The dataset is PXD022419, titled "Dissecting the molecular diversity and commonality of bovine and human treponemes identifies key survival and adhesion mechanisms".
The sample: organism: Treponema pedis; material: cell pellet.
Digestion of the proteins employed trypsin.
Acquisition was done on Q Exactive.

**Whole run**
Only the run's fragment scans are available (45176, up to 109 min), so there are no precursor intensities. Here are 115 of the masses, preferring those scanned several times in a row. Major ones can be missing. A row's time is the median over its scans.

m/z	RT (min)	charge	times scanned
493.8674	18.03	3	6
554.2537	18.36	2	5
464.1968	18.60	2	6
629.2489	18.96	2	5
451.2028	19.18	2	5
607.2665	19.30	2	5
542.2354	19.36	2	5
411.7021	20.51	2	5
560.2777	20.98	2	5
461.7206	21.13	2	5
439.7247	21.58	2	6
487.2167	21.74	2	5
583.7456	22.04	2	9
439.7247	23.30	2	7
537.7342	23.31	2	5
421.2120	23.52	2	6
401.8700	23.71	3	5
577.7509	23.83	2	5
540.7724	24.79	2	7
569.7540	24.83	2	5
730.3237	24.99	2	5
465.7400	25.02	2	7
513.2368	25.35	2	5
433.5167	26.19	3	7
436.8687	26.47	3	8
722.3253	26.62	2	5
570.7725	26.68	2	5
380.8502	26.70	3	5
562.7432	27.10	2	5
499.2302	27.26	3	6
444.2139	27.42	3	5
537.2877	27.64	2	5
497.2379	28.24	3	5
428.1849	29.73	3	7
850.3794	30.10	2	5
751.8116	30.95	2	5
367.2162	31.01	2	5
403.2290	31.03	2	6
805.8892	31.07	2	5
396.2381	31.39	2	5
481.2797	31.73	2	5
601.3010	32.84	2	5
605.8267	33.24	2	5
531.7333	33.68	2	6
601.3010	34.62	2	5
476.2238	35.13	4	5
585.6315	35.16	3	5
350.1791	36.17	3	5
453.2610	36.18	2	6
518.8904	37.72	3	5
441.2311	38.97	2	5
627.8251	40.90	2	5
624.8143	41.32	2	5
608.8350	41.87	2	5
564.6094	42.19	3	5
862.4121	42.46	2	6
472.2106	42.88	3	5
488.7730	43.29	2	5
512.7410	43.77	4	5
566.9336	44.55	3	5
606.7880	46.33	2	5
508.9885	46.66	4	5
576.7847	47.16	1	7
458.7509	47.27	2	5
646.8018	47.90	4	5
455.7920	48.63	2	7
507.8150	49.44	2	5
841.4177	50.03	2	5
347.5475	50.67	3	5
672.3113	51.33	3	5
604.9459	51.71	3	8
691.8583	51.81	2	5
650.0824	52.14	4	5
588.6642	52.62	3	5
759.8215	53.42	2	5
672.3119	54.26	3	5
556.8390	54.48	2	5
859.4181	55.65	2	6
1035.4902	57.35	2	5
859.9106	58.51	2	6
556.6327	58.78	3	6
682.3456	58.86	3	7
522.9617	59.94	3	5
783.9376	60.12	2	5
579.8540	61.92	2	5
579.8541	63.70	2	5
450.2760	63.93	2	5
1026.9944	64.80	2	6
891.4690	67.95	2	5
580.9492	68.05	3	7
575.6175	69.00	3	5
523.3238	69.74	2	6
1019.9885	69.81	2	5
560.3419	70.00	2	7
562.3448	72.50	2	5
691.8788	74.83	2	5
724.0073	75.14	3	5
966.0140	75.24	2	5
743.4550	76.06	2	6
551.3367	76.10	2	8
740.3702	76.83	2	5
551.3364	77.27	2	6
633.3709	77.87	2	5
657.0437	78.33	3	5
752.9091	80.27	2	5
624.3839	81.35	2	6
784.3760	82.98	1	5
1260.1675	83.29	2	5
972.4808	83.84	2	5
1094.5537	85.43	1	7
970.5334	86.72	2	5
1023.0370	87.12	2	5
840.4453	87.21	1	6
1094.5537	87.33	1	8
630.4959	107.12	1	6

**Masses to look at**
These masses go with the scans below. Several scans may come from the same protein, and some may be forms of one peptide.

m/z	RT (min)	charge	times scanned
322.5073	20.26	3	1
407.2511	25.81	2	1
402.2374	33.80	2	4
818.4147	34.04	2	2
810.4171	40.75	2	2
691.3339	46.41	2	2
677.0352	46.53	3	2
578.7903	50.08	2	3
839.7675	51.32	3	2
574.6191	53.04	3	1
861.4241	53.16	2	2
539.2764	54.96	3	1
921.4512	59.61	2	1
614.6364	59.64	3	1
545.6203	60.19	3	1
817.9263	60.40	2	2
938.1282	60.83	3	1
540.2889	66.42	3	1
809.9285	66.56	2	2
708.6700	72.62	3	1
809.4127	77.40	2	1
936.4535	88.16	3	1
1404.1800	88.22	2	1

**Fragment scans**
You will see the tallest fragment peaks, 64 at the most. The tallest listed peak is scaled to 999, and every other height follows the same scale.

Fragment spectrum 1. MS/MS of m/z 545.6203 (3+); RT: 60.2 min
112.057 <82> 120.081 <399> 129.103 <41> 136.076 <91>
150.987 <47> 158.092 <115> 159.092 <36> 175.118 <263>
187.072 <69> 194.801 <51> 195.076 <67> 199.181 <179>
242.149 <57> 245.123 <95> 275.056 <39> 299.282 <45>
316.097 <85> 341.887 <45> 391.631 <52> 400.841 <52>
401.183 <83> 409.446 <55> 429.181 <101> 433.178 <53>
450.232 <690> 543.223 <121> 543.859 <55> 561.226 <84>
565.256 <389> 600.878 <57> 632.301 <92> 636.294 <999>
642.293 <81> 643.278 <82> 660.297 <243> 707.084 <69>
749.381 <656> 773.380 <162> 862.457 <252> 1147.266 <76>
Candidates:
1) QM[Oxidation]GLDVLLLADSTSR	99%
Protein: V-type ATP synthase alpha chain (atpA, S6A0N7, Treponema pedis)
Fragment matches: 158.092 y1-NH3; 175.118 y1; 187.072 int AD; 245.123 y2-NH3; 316.097 b3-NH3; 429.181 b4-NH3; 450.232 y4; 543.223 b5-H2O; 561.226 b5; 565.256 y5; 632.301 a6; 636.294 y6; 642.293 b6-H2O; 643.278 b6-NH3; 660.297 b6; 749.381 y7; 773.380 b7; 862.457 y8

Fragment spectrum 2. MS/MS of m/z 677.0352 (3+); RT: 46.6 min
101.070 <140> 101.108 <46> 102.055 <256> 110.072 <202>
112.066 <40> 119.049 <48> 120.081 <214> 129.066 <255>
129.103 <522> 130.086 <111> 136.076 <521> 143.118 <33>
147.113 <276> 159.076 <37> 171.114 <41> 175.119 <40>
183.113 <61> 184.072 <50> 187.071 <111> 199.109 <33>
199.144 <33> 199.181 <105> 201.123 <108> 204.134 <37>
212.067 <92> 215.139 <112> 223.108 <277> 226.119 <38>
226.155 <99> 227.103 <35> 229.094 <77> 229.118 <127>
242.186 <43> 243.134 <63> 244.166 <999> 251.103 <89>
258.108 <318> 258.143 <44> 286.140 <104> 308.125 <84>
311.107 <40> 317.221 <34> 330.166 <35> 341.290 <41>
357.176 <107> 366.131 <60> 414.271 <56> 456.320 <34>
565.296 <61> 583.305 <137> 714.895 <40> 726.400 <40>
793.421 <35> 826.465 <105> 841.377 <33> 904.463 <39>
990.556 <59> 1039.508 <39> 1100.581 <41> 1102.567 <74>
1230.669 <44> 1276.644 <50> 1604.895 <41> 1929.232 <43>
Candidates:
1) AGEVVETLKEFPELKDPK	90%
Protein: V-type ATP synthase alpha chain (atpA, S6A0N7, Treponema pedis)
Fragment matches: 101.070 a2; 101.108 imm(K); 102.055 imm(E); 120.081 imm(F); 129.066 b2; 129.103 y1-H2O; 130.086 y1-NH3; 147.113 y1; 226.155 y2-H2O; 244.166 y2; 258.108 b3; 286.140 int GEV; 330.166 int VET; 357.176 b4; 583.305 int PELKD; 826.465 y7; 1102.567 y9; 1230.669 y10

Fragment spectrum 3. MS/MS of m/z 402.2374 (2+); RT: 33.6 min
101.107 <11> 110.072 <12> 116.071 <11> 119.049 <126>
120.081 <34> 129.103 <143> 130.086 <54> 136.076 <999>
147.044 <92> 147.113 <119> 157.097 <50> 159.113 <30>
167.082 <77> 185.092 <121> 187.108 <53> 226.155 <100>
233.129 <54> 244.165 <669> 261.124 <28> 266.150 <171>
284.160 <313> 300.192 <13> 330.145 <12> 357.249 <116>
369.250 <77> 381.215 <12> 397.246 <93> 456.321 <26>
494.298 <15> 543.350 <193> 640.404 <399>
Candidates:
1) YPSVLPK	99%
Protein: V-type ATP synthase alpha chain (atpA, S6A0N7, Treponema pedis)
Fragment matches: 101.107 imm(K); 129.103 y1-H2O; 130.086 y1-NH3; 136.076 imm(Y); 147.113 y1; 157.097 int PS-CO; 159.113 int SV-CO; 167.082 int PS-H2O; 185.092 int PS; 187.108 int SV; 226.155 y2-H2O; 233.129 a2; 244.165 y2; 261.124 b2; 266.150 int PSV-H2O; 284.160 int PSV; 300.192 int SVL; 330.145 b3-H2O; 357.249 y3; 397.246 int PSVL; 456.321 y4; 494.298 int PSVLP; 543.350 y5; 640.404 y6

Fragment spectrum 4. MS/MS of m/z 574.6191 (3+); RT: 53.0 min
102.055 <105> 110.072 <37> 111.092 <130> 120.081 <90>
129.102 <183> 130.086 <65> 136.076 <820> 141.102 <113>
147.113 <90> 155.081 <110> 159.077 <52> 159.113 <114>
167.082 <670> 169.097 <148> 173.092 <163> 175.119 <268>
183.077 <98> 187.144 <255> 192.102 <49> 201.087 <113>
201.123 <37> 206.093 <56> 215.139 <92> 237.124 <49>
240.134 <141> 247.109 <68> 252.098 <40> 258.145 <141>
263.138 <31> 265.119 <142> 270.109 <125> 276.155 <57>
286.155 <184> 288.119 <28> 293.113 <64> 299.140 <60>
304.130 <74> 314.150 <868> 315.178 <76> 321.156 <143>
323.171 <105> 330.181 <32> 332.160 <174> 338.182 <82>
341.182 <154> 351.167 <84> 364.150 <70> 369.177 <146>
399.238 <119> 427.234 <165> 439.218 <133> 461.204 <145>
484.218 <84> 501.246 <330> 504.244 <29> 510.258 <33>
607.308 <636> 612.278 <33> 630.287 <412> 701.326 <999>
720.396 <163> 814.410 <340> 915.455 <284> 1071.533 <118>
Candidates:
1) EASVYTGVTLAEYYR	99%
Protein: V-type ATP synthase alpha chain (atpA, S6A0N7, Treponema pedis)
Fragment matches: 102.055 a1; 136.076 imm(Y); 159.077 int AS; 173.092 a2; 175.119 y1; 183.077 b2-H2O; 187.144 int TL-CO; 201.087 b2; 201.123 int VT; 215.139 int TL; 237.124 int YT-CO; 240.134 int ASV-H2O; 247.109 int YT-H2O; 258.145 int ASV; 263.138 int VY; 265.119 int YT; 270.109 b3-H2O; 288.119 b3; 293.113 int EY; 321.156 y2-NH3; 338.182 y2; 351.167 y5(2+); 364.150 int AEY; 369.177 b4-H2O; 484.218 y3-NH3; 501.246 y3; 612.278 y4-H2O; 630.287 y4; 701.326 y5; 814.410 y6; 915.455 y7

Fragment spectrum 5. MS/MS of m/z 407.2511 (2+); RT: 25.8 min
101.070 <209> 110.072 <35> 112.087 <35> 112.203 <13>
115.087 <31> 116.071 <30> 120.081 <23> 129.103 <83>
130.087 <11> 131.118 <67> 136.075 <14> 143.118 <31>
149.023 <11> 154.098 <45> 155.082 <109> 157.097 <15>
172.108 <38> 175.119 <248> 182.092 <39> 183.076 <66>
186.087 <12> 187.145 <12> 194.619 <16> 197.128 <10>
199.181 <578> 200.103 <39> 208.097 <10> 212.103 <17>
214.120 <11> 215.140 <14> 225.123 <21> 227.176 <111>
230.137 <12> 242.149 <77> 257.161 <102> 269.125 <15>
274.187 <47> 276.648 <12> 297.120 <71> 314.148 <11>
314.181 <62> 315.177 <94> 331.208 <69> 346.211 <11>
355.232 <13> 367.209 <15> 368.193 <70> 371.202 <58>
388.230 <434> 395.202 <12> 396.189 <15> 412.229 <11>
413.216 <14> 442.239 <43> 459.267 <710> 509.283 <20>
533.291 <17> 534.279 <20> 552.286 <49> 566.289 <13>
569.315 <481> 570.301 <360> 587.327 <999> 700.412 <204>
Candidates:
1) LLQAGGVR	99%
Protein: V-type ATP synthase alpha chain (atpA, S6A0N7, Treponema pedis)
Fragment matches: 101.070 imm(Q); 112.087 imm(R-NH3); 129.103 int GV-CO; 157.097 int GV; 172.108 int QA-CO; 175.119 y1; 186.087 int AGG; 194.619 y4(2+); 199.181 a2; 200.103 int QA; 214.120 int GGV; 227.176 b2; 230.137 y5(2+); 242.149 int LQ; 257.161 y2-NH3; 274.187 y2; 314.148 int QAGG; 314.181 y3-NH3; 331.208 y3; 355.232 b3; 371.202 y4-NH3; 388.230 y4; 442.239 y5-NH3; 459.267 y5; 570.301 y6-NH3; 587.327 y6; 700.412 y7

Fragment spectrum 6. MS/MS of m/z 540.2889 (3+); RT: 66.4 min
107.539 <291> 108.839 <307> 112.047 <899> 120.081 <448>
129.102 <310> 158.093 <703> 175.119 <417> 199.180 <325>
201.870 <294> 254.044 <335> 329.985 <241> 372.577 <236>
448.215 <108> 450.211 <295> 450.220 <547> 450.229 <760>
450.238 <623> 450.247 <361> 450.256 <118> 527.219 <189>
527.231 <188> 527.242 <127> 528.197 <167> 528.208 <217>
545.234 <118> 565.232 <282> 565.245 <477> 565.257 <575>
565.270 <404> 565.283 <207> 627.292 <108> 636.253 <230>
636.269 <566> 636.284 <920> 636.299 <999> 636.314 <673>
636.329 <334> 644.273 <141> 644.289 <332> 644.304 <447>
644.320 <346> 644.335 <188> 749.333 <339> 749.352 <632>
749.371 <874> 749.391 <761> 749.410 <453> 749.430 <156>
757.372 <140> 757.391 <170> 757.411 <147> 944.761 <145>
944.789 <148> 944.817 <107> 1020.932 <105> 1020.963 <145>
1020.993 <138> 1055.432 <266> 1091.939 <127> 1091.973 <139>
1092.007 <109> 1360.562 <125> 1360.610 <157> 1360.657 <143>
Relative to scan 1, the neutral mass is about 15.99 Da lighter. The peaks in common include scan 1's y1, y4, y5, y6 and y7. Shifted by that mass: that scan's b5 to 545.234, b6 to 644.304, b7 to 757.391.
Candidates:
1) QMGLDVLLLADSTSR	99%
Protein: V-type ATP synthase alpha chain (atpA, S6A0N7, Treponema pedis)
Fragment matches: 158.093 y1-NH3; 175.119 y1; 450.229 y4; 527.231 b5-H2O; 528.208 b5-NH3; 545.234 b5; 565.257 y5; 636.299 y6; 644.304 b6; 749.371 y7; 757.391 b7

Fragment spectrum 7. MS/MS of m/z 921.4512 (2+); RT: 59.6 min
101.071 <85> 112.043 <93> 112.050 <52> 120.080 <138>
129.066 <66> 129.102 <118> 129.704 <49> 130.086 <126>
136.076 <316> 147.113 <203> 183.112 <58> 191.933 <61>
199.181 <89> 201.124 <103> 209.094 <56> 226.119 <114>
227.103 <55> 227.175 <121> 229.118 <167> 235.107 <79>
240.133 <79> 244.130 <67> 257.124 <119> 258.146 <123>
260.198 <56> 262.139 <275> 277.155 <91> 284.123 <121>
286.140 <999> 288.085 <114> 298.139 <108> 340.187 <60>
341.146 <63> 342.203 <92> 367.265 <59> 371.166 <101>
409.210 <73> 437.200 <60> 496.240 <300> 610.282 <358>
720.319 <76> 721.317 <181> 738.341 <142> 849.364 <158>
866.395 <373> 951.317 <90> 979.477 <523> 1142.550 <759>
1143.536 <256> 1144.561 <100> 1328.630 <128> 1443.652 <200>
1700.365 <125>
Candidates:
1) GDLLDSVYLQQNSFDK	99%
Protein: V-type ATP synthase alpha chain (atpA, S6A0N7, Treponema pedis)
Fragment matches: 101.071 imm(Q); 120.080 imm(F); 129.102 y1-H2O; 130.086 y1-NH3; 136.076 imm(Y); 147.113 y1; 199.181 int LL-CO; 201.124 int DL-CO; 227.175 int LL; 229.118 int DL; 235.107 int SF; 244.130 y2-H2O; 257.124 int QQ; 258.146 a3; 262.139 y2; 277.155 int YL; 286.140 b3; 342.203 int DLL; 371.166 int QQN; 409.210 y3; 496.240 y4; 610.282 y5; 720.319 y6-H2O; 721.317 y6-NH3; 738.341 y6; 849.364 y7-NH3; 866.395 y7; 979.477 y8; 1142.550 y9; 1328.630 y11; 1443.652 y12

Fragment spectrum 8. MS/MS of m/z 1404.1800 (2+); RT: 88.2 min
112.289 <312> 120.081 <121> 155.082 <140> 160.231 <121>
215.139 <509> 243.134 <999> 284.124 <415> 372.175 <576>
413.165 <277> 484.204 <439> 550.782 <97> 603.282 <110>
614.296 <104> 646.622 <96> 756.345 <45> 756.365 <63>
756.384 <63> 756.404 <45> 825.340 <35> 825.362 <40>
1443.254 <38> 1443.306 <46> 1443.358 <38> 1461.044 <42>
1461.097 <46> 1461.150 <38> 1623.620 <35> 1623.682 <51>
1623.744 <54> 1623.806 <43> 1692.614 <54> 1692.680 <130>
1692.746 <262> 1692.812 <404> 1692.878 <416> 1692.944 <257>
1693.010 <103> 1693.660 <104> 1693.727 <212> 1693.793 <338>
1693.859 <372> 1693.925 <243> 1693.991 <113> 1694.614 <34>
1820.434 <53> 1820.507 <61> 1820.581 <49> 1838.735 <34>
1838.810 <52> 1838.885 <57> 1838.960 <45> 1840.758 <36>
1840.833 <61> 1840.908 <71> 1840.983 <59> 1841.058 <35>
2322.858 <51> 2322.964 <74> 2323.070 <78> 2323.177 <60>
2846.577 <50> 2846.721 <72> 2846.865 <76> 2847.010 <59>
Candidates:
1) LEEIPGEEAFPAYLESYIAAFYER	90%
Protein: V-type ATP synthase alpha chain (atpA, S6A0N7, Treponema pedis)
Fragment matches: 120.081 imm(F); 215.139 a2; 243.134 b2; 284.124 int PGE; 372.175 b3; 413.165 int PGEE; 484.204 int PGEEA; 614.296 y4; 756.365 y6; 1692.812 y14; 2323.070 y20

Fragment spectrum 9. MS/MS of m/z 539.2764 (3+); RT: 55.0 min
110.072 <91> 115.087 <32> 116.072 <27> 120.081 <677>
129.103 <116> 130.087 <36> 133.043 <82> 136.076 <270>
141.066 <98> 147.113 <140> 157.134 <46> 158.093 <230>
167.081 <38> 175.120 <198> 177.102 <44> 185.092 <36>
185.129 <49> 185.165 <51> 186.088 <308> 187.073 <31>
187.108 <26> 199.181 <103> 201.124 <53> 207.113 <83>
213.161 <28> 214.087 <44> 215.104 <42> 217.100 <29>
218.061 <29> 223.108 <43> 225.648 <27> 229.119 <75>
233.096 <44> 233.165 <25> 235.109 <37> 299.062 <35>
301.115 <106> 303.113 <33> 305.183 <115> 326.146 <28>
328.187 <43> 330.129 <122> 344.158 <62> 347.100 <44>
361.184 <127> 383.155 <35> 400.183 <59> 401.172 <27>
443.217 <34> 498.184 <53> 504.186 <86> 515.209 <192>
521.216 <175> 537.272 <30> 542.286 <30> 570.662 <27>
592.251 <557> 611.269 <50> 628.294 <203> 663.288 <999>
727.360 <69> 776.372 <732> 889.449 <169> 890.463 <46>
Candidates:
1) NADVDIVIIAAC[Carbamidomethyl]GER	99%
Protein: V-type ATP synthase alpha chain (atpA, S6A0N7, Treponema pedis)
Fragment matches: 133.043 imm(C(cam)); 157.134 int IA-CO; 158.093 a2; 175.120 y1; 185.129 int IA; 185.165 int IV-CO; 186.088 b2; 187.073 int AD; 187.108 int DV-CO; 201.124 int DI-CO; 213.161 int IV; 215.104 int DV; 218.061 int C[Carbamidomethyl]G; 229.119 int DI; 301.115 b3; 303.113 int AAC[Carbamidomethyl]; 328.187 int VDI; 330.129 int DVD; 344.158 y3-NH3; 347.100 int C[Carbamidomethyl]GE; 361.184 y3; 383.155 b4-NH3; 400.183 b4; 443.217 int DVDI; 498.184 b5-NH3; 504.186 y4-NH3; 515.209 b5; 521.216 y4; 592.251 y5; 611.269 b6-NH3; 628.294 b6; 663.288 y6; 727.360 b7; 776.372 y7; 889.449 y8

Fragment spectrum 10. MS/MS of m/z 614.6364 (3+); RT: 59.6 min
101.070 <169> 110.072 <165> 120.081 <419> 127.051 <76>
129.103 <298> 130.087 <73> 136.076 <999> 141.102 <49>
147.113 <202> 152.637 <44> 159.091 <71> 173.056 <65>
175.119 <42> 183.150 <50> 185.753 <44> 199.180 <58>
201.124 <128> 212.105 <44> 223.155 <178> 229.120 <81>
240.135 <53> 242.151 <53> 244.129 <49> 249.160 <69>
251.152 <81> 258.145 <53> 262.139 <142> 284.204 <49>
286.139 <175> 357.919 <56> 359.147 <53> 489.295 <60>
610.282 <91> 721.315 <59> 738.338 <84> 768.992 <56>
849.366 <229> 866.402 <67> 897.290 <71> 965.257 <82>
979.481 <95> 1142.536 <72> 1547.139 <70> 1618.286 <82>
The same neutral mass as scan 7, in a different charge state and at about the same time. Shared peaks include scan 7's b3, y1, y2, y5, y6, y7, y8 and y9.
Candidates:
1) GDLLDSVYLQQNSFDK	99%
Protein: V-type ATP synthase alpha chain (atpA, S6A0N7, Treponema pedis)
Fragment matches: 101.070 imm(Q); 120.081 imm(F); 129.103 y1-H2O; 130.087 y1-NH3; 136.076 imm(Y); 147.113 y1; 173.056 b2; 201.124 int DL-CO; 229.120 int DL; 242.151 int LQ; 244.129 y2-H2O; 258.145 a3; 262.139 y2; 286.139 b3; 610.282 y5; 721.315 y6-NH3; 738.338 y6; 849.366 y7-NH3; 866.402 y7; 979.481 y8; 1142.536 y9

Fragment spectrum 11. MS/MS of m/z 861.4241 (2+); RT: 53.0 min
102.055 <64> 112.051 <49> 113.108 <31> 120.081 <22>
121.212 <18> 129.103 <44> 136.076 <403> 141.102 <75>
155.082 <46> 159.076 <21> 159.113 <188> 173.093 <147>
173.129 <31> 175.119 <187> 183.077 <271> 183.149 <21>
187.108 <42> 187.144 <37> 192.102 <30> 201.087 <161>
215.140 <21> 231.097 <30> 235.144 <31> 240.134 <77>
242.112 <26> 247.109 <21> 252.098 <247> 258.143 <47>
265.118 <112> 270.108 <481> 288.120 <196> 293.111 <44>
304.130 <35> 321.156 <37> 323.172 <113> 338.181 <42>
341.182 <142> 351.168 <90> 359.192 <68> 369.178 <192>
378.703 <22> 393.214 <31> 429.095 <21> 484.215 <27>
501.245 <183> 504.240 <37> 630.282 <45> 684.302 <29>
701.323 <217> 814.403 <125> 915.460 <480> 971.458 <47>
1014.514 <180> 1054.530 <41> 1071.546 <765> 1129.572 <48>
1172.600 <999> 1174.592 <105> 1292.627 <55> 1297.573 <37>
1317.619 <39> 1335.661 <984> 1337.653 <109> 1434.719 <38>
The same neutral mass as scan 4, at another charge and at about the same time. Shared peaks include that scan's b3, y1, y2, y3, y4, y5, y6 and y7.
Candidates:
1) EASVYTGVTLAEYYR	99%
Protein: V-type ATP synthase alpha chain (atpA, S6A0N7, Treponema pedis)
Fragment matches: 102.055 a1; 136.076 imm(Y); 159.076 int AS; 159.113 int SV-CO; 173.093 a2; 175.119 y1; 183.077 b2-H2O; 187.108 int SV; 187.144 int TL-CO; 201.087 b2; 215.140 int TL; 240.134 int ASV-H2O; 247.109 int YT-H2O; 258.143 int ASV; 265.118 int YT; 270.108 b3-H2O; 288.120 b3; 293.111 int EY; 321.156 y2-NH3; 338.181 y2; 359.192 int TGVT; 369.178 b4-H2O; 484.215 y3-NH3; 501.245 y3; 630.282 y4; 684.302 y5-NH3; 701.323 y5; 814.403 y6; 915.460 y7; 1014.514 y8; 1054.530 y9-NH3; 1071.546 y9; 1172.600 y10; 1335.661 y11; 1434.719 y12

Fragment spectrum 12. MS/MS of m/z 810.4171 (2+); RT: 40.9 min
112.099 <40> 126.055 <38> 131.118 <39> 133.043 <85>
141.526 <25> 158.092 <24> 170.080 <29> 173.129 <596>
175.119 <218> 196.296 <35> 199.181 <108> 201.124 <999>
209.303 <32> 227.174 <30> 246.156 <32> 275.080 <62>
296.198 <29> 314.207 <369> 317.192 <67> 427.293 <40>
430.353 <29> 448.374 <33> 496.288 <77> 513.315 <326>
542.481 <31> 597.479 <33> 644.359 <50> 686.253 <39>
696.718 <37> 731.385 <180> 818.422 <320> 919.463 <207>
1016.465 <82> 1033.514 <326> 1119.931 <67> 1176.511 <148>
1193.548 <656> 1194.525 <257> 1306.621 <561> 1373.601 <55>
Candidates:
1) TVIIC[Carbamidomethyl]NTSSMPVAAR	99%
Protein: V-type ATP synthase alpha chain (atpA, S6A0N7, Treponema pedis)
Fragment matches: 133.043 imm(C(cam)); 158.092 y1-NH3; 173.129 a2; 175.119 y1; 199.181 int II-CO; 201.124 b2; 227.174 int II; 246.156 y2; 275.080 int C[Carbamidomethyl]N; 296.198 b3-H2O; 314.207 b3; 317.192 y3; 427.293 b4; 496.288 y5-NH3; 513.315 y5; 644.359 y6; 731.385 y7; 818.422 y8; 919.463 y9; 1016.465 y10-NH3; 1033.514 y10; 1176.511 y11-NH3; 1193.548 y11; 1306.621 y12

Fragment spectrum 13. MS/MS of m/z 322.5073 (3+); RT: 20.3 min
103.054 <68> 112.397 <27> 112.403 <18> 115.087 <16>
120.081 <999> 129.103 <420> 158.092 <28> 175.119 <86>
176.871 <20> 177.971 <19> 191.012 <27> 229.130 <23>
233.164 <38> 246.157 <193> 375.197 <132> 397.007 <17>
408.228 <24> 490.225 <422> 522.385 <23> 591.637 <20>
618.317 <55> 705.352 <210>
Candidates:
1) FISKDEAR	99%
Protein: V-type ATP synthase alpha chain (atpA, S6A0N7, Treponema pedis)
Fragment matches: 120.081 imm(F); 158.092 y1-NH3; 175.119 y1; 229.130 y2-NH3; 233.164 a2; 246.157 y2; 375.197 y3; 490.225 y4; 618.317 y5; 705.352 y6

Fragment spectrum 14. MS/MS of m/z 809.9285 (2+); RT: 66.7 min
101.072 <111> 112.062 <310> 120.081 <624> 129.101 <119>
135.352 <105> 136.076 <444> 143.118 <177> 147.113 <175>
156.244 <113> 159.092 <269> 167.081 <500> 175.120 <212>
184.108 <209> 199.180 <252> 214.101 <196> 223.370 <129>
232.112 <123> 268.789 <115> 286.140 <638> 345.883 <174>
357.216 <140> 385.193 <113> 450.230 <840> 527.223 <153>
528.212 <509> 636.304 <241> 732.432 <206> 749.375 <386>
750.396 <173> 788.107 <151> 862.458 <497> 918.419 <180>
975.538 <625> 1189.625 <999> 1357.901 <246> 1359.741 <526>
Same neutral mass as scan 6, at another charge and at about the same time. Recurring here: scan 6's y1, y4, y6 and y7.
Candidates:
1) QMGLDVLLLADSTSR	99%
Protein: V-type ATP synthase alpha chain (atpA, S6A0N7, Treponema pedis)
Fragment matches: 101.072 a1; 175.120 y1; 232.112 a2; 286.140 int GLD; 450.230 y4; 527.223 b5-H2O; 528.212 b5-NH3; 636.304 y6; 749.375 y7; 862.458 y8; 975.538 y9; 1189.625 y11; 1359.741 y13

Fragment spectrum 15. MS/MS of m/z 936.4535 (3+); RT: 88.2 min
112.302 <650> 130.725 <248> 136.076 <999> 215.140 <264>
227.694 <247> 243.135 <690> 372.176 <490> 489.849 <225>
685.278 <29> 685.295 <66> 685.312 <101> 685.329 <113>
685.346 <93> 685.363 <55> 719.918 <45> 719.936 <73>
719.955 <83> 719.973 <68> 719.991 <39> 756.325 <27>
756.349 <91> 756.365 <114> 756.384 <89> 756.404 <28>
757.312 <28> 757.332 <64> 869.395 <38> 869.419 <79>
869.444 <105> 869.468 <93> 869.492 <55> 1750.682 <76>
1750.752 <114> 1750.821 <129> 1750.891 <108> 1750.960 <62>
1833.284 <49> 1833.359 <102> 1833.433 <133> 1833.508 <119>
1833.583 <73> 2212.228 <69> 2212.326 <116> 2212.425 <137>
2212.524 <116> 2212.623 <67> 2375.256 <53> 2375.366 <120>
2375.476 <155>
Same neutral mass as scan 8, in a different charge state and at about the same time. The peaks in common include scan 8's b2, b3 and y6.
Candidates:
1) LEEIPGEEAFPAYLESYIAAFYER	60%
Protein: V-type ATP synthase alpha chain (atpA, S6A0N7, Treponema pedis), if the peptide is right
Fragment matches: 136.076 imm(Y); 215.140 a2; 243.135 b2; 372.176 b3; 685.329 y5; 756.365 y6; 869.444 y7

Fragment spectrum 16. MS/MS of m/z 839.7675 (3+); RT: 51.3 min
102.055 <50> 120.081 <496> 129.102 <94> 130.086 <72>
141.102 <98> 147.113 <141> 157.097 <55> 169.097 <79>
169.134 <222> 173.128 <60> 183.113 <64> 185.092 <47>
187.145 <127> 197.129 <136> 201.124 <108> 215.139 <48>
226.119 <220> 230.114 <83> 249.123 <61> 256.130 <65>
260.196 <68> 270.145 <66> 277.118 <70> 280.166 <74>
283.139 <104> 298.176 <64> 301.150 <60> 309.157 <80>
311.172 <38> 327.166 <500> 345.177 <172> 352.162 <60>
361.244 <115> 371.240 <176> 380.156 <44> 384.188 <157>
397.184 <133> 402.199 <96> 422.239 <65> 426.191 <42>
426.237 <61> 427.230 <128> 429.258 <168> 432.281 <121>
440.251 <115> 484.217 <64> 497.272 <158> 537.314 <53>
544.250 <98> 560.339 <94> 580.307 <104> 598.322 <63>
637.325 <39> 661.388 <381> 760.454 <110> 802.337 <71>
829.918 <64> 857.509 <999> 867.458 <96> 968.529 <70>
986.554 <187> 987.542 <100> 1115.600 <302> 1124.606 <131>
Candidates:
1) GSVTIGGTVSPAGGNFEEPVTQATLK	90%
Protein: V-type ATP synthase alpha chain (atpA, S6A0N7, Treponema pedis)
Fragment matches: 102.055 imm(E); 120.081 imm(F); 129.102 y1-H2O; 130.086 y1-NH3; 141.102 int PA-CO; 147.113 y1; 157.097 int SP-CO; 169.097 int PA; 169.134 int PV-CO; 173.128 int VT-CO; 183.113 int VT-H2O; 185.092 int SP; 187.145 int TI-CO; 197.129 int PV; 201.124 int VT; 215.139 int TI; 226.119 b3-H2O; 230.114 int TQ; 249.123 int FE-CO; 256.130 int SPA; 260.196 y2; 277.118 int FE; 280.166 int PVT-H2O; 283.139 int PAGG; 298.176 int PVT; 301.150 int TQA; 327.166 b4-H2O; 345.177 b4; 361.244 y3; 397.184 int PAGGN; 402.199 int TQAT; 426.237 int PVTQ; 429.258 y8(2+); 432.281 y4; 440.251 b5-H2O; 497.272 b6-H2O; 544.250 int PAGGNF; 560.339 y5; 598.322 int PVTQAT; 661.388 y6; 760.454 y7; 829.918 y16(2+); 857.509 y8; 968.529 y9-H2O; 986.554 y9; 1115.600 y10

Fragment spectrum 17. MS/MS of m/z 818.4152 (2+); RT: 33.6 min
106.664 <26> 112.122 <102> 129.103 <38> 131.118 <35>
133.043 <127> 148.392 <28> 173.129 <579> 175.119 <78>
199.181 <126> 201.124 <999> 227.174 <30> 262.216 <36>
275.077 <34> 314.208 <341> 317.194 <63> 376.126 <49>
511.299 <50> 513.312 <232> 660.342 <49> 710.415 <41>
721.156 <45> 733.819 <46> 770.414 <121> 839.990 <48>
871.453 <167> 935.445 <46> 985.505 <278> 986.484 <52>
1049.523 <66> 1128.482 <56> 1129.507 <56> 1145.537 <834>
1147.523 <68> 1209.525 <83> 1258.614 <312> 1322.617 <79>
Compared with scan 12, this peptide measures about 16.00 Da heavier. Recurring here: that scan's b2, b3, y1, y3 and y5. Moved by the same mass: that scan's y6 to 660.342, y9 to 935.445, y10 to 1049.523, y11 to 1209.525, y12 to 1322.617.
Candidates:
1) TVIIC[Carbamidomethyl]NTSSM[Oxidation]PVAAR	99%
Protein: V-type ATP synthase alpha chain (atpA, S6A0N7, Treponema pedis)
Fragment matches: 133.043 imm(C(cam)); 173.129 a2; 175.119 y1; 199.181 int II-CO; 201.124 b2; 227.174 int II; 314.208 b3; 317.194 y3; 376.126 int C[Carbamidomethyl]NT; 513.312 y5; 660.342 y6; 770.414 y8-CH4SO; 935.445 y9; 985.505 y10-CH4SO; 1049.523 y10; 1145.537 y11-CH4SO; 1209.525 y11; 1258.614 y12-CH4SO; 1322.617 y12

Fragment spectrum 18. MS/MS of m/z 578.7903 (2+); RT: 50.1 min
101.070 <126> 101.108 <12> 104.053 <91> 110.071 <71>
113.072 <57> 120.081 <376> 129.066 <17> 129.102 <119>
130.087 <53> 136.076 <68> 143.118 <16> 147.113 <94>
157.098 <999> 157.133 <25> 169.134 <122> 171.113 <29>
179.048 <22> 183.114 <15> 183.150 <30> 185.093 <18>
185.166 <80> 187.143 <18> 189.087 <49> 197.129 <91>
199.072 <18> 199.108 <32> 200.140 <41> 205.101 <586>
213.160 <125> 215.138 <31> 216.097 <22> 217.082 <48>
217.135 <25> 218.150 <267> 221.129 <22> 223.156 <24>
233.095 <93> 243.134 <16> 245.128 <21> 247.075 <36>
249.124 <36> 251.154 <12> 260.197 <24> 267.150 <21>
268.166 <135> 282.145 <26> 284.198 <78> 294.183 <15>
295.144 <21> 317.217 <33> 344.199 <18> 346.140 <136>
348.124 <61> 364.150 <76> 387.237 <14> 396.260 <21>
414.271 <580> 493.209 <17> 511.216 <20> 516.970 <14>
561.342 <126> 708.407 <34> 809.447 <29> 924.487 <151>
Candidates:
1) TMDTFFPVAK	99%
Protein: V-type ATP synthase alpha chain (atpA, S6A0N7, Treponema pedis)
Fragment matches: 101.108 imm(K); 104.053 imm(M); 120.081 imm(F); 129.102 y1-H2O; 130.087 y1-NH3; 143.118 int VA-CO; 147.113 y1; 169.134 int PV-CO; 171.113 int VA; 189.087 int DT-CO; 197.129 int PV; 199.072 int DT-H2O; 200.140 y2-H2O; 205.101 a2; 217.082 int DT; 217.135 int FP-CO; 218.150 y2; 221.129 int TF-CO; 233.095 b2; 245.128 int FP; 247.075 int MD; 249.124 int TF; 267.150 int FF-CO; 268.166 int PVA; 295.144 int FF; 317.217 y3; 344.199 int FPV; 346.140 int DTF-H2O; 348.124 b3; 364.150 int DTF; 396.260 y4-H2O; 414.271 y4; 511.216 int DTFF; 561.342 y5; 708.407 y6; 809.447 y7; 924.487 y8

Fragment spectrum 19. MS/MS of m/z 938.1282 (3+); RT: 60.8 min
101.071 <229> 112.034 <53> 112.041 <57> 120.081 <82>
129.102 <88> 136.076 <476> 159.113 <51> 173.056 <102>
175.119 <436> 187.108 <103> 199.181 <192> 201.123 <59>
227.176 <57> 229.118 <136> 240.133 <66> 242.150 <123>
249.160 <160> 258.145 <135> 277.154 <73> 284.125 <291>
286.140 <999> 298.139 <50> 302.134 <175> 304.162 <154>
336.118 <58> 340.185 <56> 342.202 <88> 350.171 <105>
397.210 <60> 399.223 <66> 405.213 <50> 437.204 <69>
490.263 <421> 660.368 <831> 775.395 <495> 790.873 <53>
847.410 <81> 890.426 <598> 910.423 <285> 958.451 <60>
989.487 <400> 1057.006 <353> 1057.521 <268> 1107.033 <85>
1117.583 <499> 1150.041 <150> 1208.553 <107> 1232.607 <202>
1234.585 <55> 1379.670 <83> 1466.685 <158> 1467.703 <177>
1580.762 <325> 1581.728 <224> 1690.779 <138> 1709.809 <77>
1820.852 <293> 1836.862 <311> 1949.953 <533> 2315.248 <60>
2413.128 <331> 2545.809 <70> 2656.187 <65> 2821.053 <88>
Compared with scan 7, this peptide measures about 970.47 Da heavier. Recurring here: scan 7's b3. Shifted by that mass: that scan's y1 to 1117.583 (y10 here), y3 to 1379.670 (y12 here), y4 to 1466.685 (y13 here), y7 to 1836.862 (y16 here), y8 to 1949.953 (y17 here).
Candidates:
1) GDLLDSVYLQQNSFDKVDDAVSVER	99%
Protein: V-type ATP synthase alpha chain (atpA, S6A0N7, Treponema pedis)
Fragment matches: 101.071 imm(Q); 120.081 imm(F); 136.076 imm(Y); 159.113 int SV-CO; 173.056 b2; 175.119 y1; 187.108 int SV; 199.181 int LL-CO; 201.123 int DL-CO; 227.176 int LL; 229.118 int DL; 242.150 int LQ; 249.160 int YL-CO; 258.145 a3; 277.154 int YL; 284.125 int DSV-H2O; 286.140 b3; 302.134 int DSV; 304.162 y2; 342.202 int DLL; 350.171 int SVY; 399.223 b4; 405.213 int YLQ; 437.204 y8-NH3(2+); 490.263 y4; 660.368 y6; 775.395 y7; 790.873 y14(2+); 890.426 y8; 910.423 y16-NH3(2+); 989.487 y9; 1057.006 y18(2+); 1117.583 y10; 1232.607 b11; 1379.670 y12; 1466.685 y13; 1580.762 b14; 1690.779 y15-H2O; 1836.862 y16; 1949.953 y17

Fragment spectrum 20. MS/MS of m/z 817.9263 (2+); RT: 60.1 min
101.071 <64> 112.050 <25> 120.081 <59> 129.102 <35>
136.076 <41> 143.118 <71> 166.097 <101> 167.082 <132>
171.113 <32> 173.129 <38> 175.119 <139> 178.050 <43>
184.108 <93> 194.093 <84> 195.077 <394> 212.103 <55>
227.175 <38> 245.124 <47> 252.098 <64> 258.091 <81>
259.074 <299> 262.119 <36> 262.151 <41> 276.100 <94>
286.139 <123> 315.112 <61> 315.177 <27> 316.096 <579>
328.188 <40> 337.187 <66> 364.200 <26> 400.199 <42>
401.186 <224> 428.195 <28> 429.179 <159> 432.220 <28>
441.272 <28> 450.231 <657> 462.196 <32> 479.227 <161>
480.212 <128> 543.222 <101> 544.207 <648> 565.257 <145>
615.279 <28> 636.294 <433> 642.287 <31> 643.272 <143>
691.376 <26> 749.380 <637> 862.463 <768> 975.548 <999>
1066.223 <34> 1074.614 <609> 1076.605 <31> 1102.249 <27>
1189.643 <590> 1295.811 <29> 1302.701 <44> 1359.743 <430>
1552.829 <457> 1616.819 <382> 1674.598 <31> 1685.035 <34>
Same neutral mass as scan 1, at another charge and at about the same time. Recurring here: that scan's y1, y4, y5, y6, y7 and y8.
Candidates:
1) QM[Oxidation]GLDVLLLADSTSR	99%
Protein: V-type ATP synthase alpha chain (atpA, S6A0N7, Treponema pedis)
Fragment matches: 101.071 a1; 143.118 int GL-CO; 171.113 int GL; 175.119 y1; 212.103 b2-CH4SO; 227.175 int LL; 245.124 y2-NH3; 258.091 b2-H2O; 259.074 b2-NH3; 262.151 y2; 276.100 b2; 286.139 int GLD; 315.112 b3-H2O; 316.096 b3-NH3; 328.188 int LDV; 428.195 b4-H2O; 429.179 b4-NH3; 432.220 y4-H2O; 441.272 int LDVL; 450.231 y4; 543.222 b5-H2O; 544.207 b5-NH3; 565.257 y5; 636.294 y6; 642.287 b6-H2O; 643.272 b6-NH3; 749.380 y7; 862.463 y8; 975.548 y9; 1074.614 y10; 1189.643 y11; 1359.743 y13

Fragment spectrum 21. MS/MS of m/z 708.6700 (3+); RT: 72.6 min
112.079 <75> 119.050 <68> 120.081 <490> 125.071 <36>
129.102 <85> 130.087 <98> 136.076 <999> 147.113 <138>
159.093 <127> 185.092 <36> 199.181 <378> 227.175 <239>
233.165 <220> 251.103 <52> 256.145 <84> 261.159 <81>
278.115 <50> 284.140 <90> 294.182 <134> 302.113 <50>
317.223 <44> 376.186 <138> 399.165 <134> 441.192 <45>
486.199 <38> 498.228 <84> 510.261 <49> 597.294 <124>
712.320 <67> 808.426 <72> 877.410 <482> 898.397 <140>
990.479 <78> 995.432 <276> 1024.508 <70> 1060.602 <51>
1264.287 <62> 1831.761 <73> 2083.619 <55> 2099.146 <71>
Candidates:
1) LLFIDYNYSPWDSSEFK	99%
Protein: V-type ATP synthase alpha chain (atpA, S6A0N7, Treponema pedis)
Fragment matches: 120.081 imm(F); 129.102 y1-H2O; 130.087 y1-NH3; 136.076 imm(Y); 147.113 y1; 159.093 imm(W); 185.092 int SP; 199.181 a2; 227.175 b2; 233.165 int LF-CO; 251.103 int YS; 256.145 int PW-CO; 261.159 int LF; 278.115 int YN; 284.140 int PW; 294.182 y2; 302.113 int WD; 376.186 int FID; 399.165 int PWD; 441.192 y7-NH3(2+); 486.199 int SPWD; 498.228 y8(2+); 510.261 y4; 597.294 y5; 712.320 y6; 898.397 y7; 995.432 y8; 1024.508 b8-H2O

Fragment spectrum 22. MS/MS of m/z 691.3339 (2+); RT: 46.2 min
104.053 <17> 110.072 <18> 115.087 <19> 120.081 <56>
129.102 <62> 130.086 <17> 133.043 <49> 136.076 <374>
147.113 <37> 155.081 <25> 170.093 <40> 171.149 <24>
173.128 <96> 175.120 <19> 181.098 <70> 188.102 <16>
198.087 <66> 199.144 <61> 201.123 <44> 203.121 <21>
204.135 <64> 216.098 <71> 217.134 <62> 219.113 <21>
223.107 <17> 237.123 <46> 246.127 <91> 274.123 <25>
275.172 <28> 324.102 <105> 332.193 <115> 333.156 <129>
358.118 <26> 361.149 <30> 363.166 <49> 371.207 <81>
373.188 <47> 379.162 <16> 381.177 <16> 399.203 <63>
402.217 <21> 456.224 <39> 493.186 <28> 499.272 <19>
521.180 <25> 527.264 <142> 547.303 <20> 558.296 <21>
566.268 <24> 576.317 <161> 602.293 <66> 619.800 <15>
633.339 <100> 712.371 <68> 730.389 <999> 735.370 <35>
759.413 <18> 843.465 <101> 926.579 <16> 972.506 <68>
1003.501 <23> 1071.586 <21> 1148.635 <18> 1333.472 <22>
Candidates:
1) GGTYC[Carbamidomethyl]IPGPFGAGK	99%
Protein: V-type ATP synthase alpha chain (atpA, S6A0N7, Treponema pedis)
Fragment matches: 120.081 imm(F); 129.102 y1-H2O; 130.086 y1-NH3; 133.043 imm(C(cam)); 136.076 imm(Y); 147.113 y1; 155.081 int PG; 188.102 a3; 198.087 b3-H2O; 204.135 y2; 216.098 b3; 246.127 int C[Carbamidomethyl]I-CO; 274.123 int C[Carbamidomethyl]I; 275.172 y3; 324.102 int YC[Carbamidomethyl]; 332.193 y4; 333.156 int FGAG; 361.149 b4-H2O; 373.188 int PFGA; 379.162 b4; 399.203 int PGPF; 456.224 int PGPFG; 521.180 b5-H2O; 527.264 int PGPFGA; 576.317 y6; 633.339 y7; 730.389 y8; 1003.501 y10

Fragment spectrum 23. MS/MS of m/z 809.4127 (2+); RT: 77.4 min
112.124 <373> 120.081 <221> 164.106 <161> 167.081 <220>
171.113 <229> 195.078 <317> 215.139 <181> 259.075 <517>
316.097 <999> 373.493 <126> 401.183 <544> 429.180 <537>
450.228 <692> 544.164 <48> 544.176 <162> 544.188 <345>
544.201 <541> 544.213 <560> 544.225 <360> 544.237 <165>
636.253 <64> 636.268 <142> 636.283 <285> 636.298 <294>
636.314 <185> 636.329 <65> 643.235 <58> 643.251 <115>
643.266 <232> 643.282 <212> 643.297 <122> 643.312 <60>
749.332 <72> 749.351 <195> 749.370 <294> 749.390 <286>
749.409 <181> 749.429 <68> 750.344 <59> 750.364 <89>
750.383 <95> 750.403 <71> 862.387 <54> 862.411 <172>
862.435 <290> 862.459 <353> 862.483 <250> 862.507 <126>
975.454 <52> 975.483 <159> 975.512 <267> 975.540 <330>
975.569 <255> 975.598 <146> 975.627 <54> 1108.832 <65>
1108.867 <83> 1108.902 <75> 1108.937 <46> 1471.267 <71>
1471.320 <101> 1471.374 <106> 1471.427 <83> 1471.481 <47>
Against scan 20, this peptide measures about 17.03 Da lighter. Recurring here: scan 20's y4, y6, y7, y8 and y9. Moved by the same mass: scan 20's b2 to 259.075.
Candidates:
1) [Gln->pyro-Glu]-QM[Oxidation]GLDVLLLADSTSR	99%
Protein: V-type ATP synthase alpha chain (atpA, S6A0N7, Treponema pedis)
Fragment matches: 195.078 b2-CH4SO; 259.075 b2; 316.097 b3; 401.183 a4; 429.180 b4; 450.228 y4; 544.213 b5; 636.298 y6; 643.282 b6; 749.370 y7; 862.459 y8; 975.540 y9

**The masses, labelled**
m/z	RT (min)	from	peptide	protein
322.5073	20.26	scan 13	FISKDEAR	atpA
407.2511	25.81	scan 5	LLQAGGVR	atpA
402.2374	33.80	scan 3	YPSVLPK	atpA
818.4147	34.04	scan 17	TVIIC[Carbamidomethyl]NTSSM[Oxidation]PVAAR	atpA
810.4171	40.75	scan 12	TVIIC[Carbamidomethyl]NTSSMPVAAR	atpA
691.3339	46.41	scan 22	GGTYC[Carbamidomethyl]IPGPFGAGK	atpA
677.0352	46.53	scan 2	AGEVVETLKEFPELKDPK	atpA
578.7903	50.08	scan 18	TMDTFFPVAK	atpA
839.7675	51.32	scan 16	GSVTIGGTVSPAGGNFEEPVTQATLK	atpA
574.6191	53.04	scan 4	EASVYTGVTLAEYYR	atpA
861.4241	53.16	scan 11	EASVYTGVTLAEYYR	atpA
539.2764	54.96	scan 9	NADVDIVIIAAC[Carbamidomethyl]GER	atpA
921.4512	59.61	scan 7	GDLLDSVYLQQNSFDK	atpA
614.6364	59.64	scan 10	GDLLDSVYLQQNSFDK	atpA
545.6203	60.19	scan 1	QM[Oxidation]GLDVLLLADSTSR	atpA
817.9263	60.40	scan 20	QM[Oxidation]GLDVLLLADSTSR	atpA
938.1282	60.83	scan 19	GDLLDSVYLQQNSFDKVDDAVSVER	atpA
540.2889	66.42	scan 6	QMGLDVLLLADSTSR	atpA
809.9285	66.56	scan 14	QMGLDVLLLADSTSR	atpA
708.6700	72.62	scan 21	LLFIDYNYSPWDSSEFK	atpA
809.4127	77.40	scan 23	[Gln->pyro-Glu]-QM[Oxidation]GLDVLLLADSTSR	atpA
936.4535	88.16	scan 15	LEEIPGEEAFPAYLESYIAAFYER (uncertain)	atpA, if the peptide is right
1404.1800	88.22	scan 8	LEEIPGEEAFPAYLESYIAAFYER	atpA

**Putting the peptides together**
- Scans 1, 2, 3, 4, 5, 6, 7, 8, 9, 10, 11, 12, 13, 14, 16, 17, 18, 19, 20, 21, 22 and 23: 15 peptides of V-type ATP synthase alpha chain (atpA, S6A0N7, Treponema pedis). These scans cover residues 222-245, 255-287, 296-340, 352-375, 387-412, 442-448, 487-511, 529-536, 544-560 and 584-591 of its 591 residues. Scan 15 may belong here too.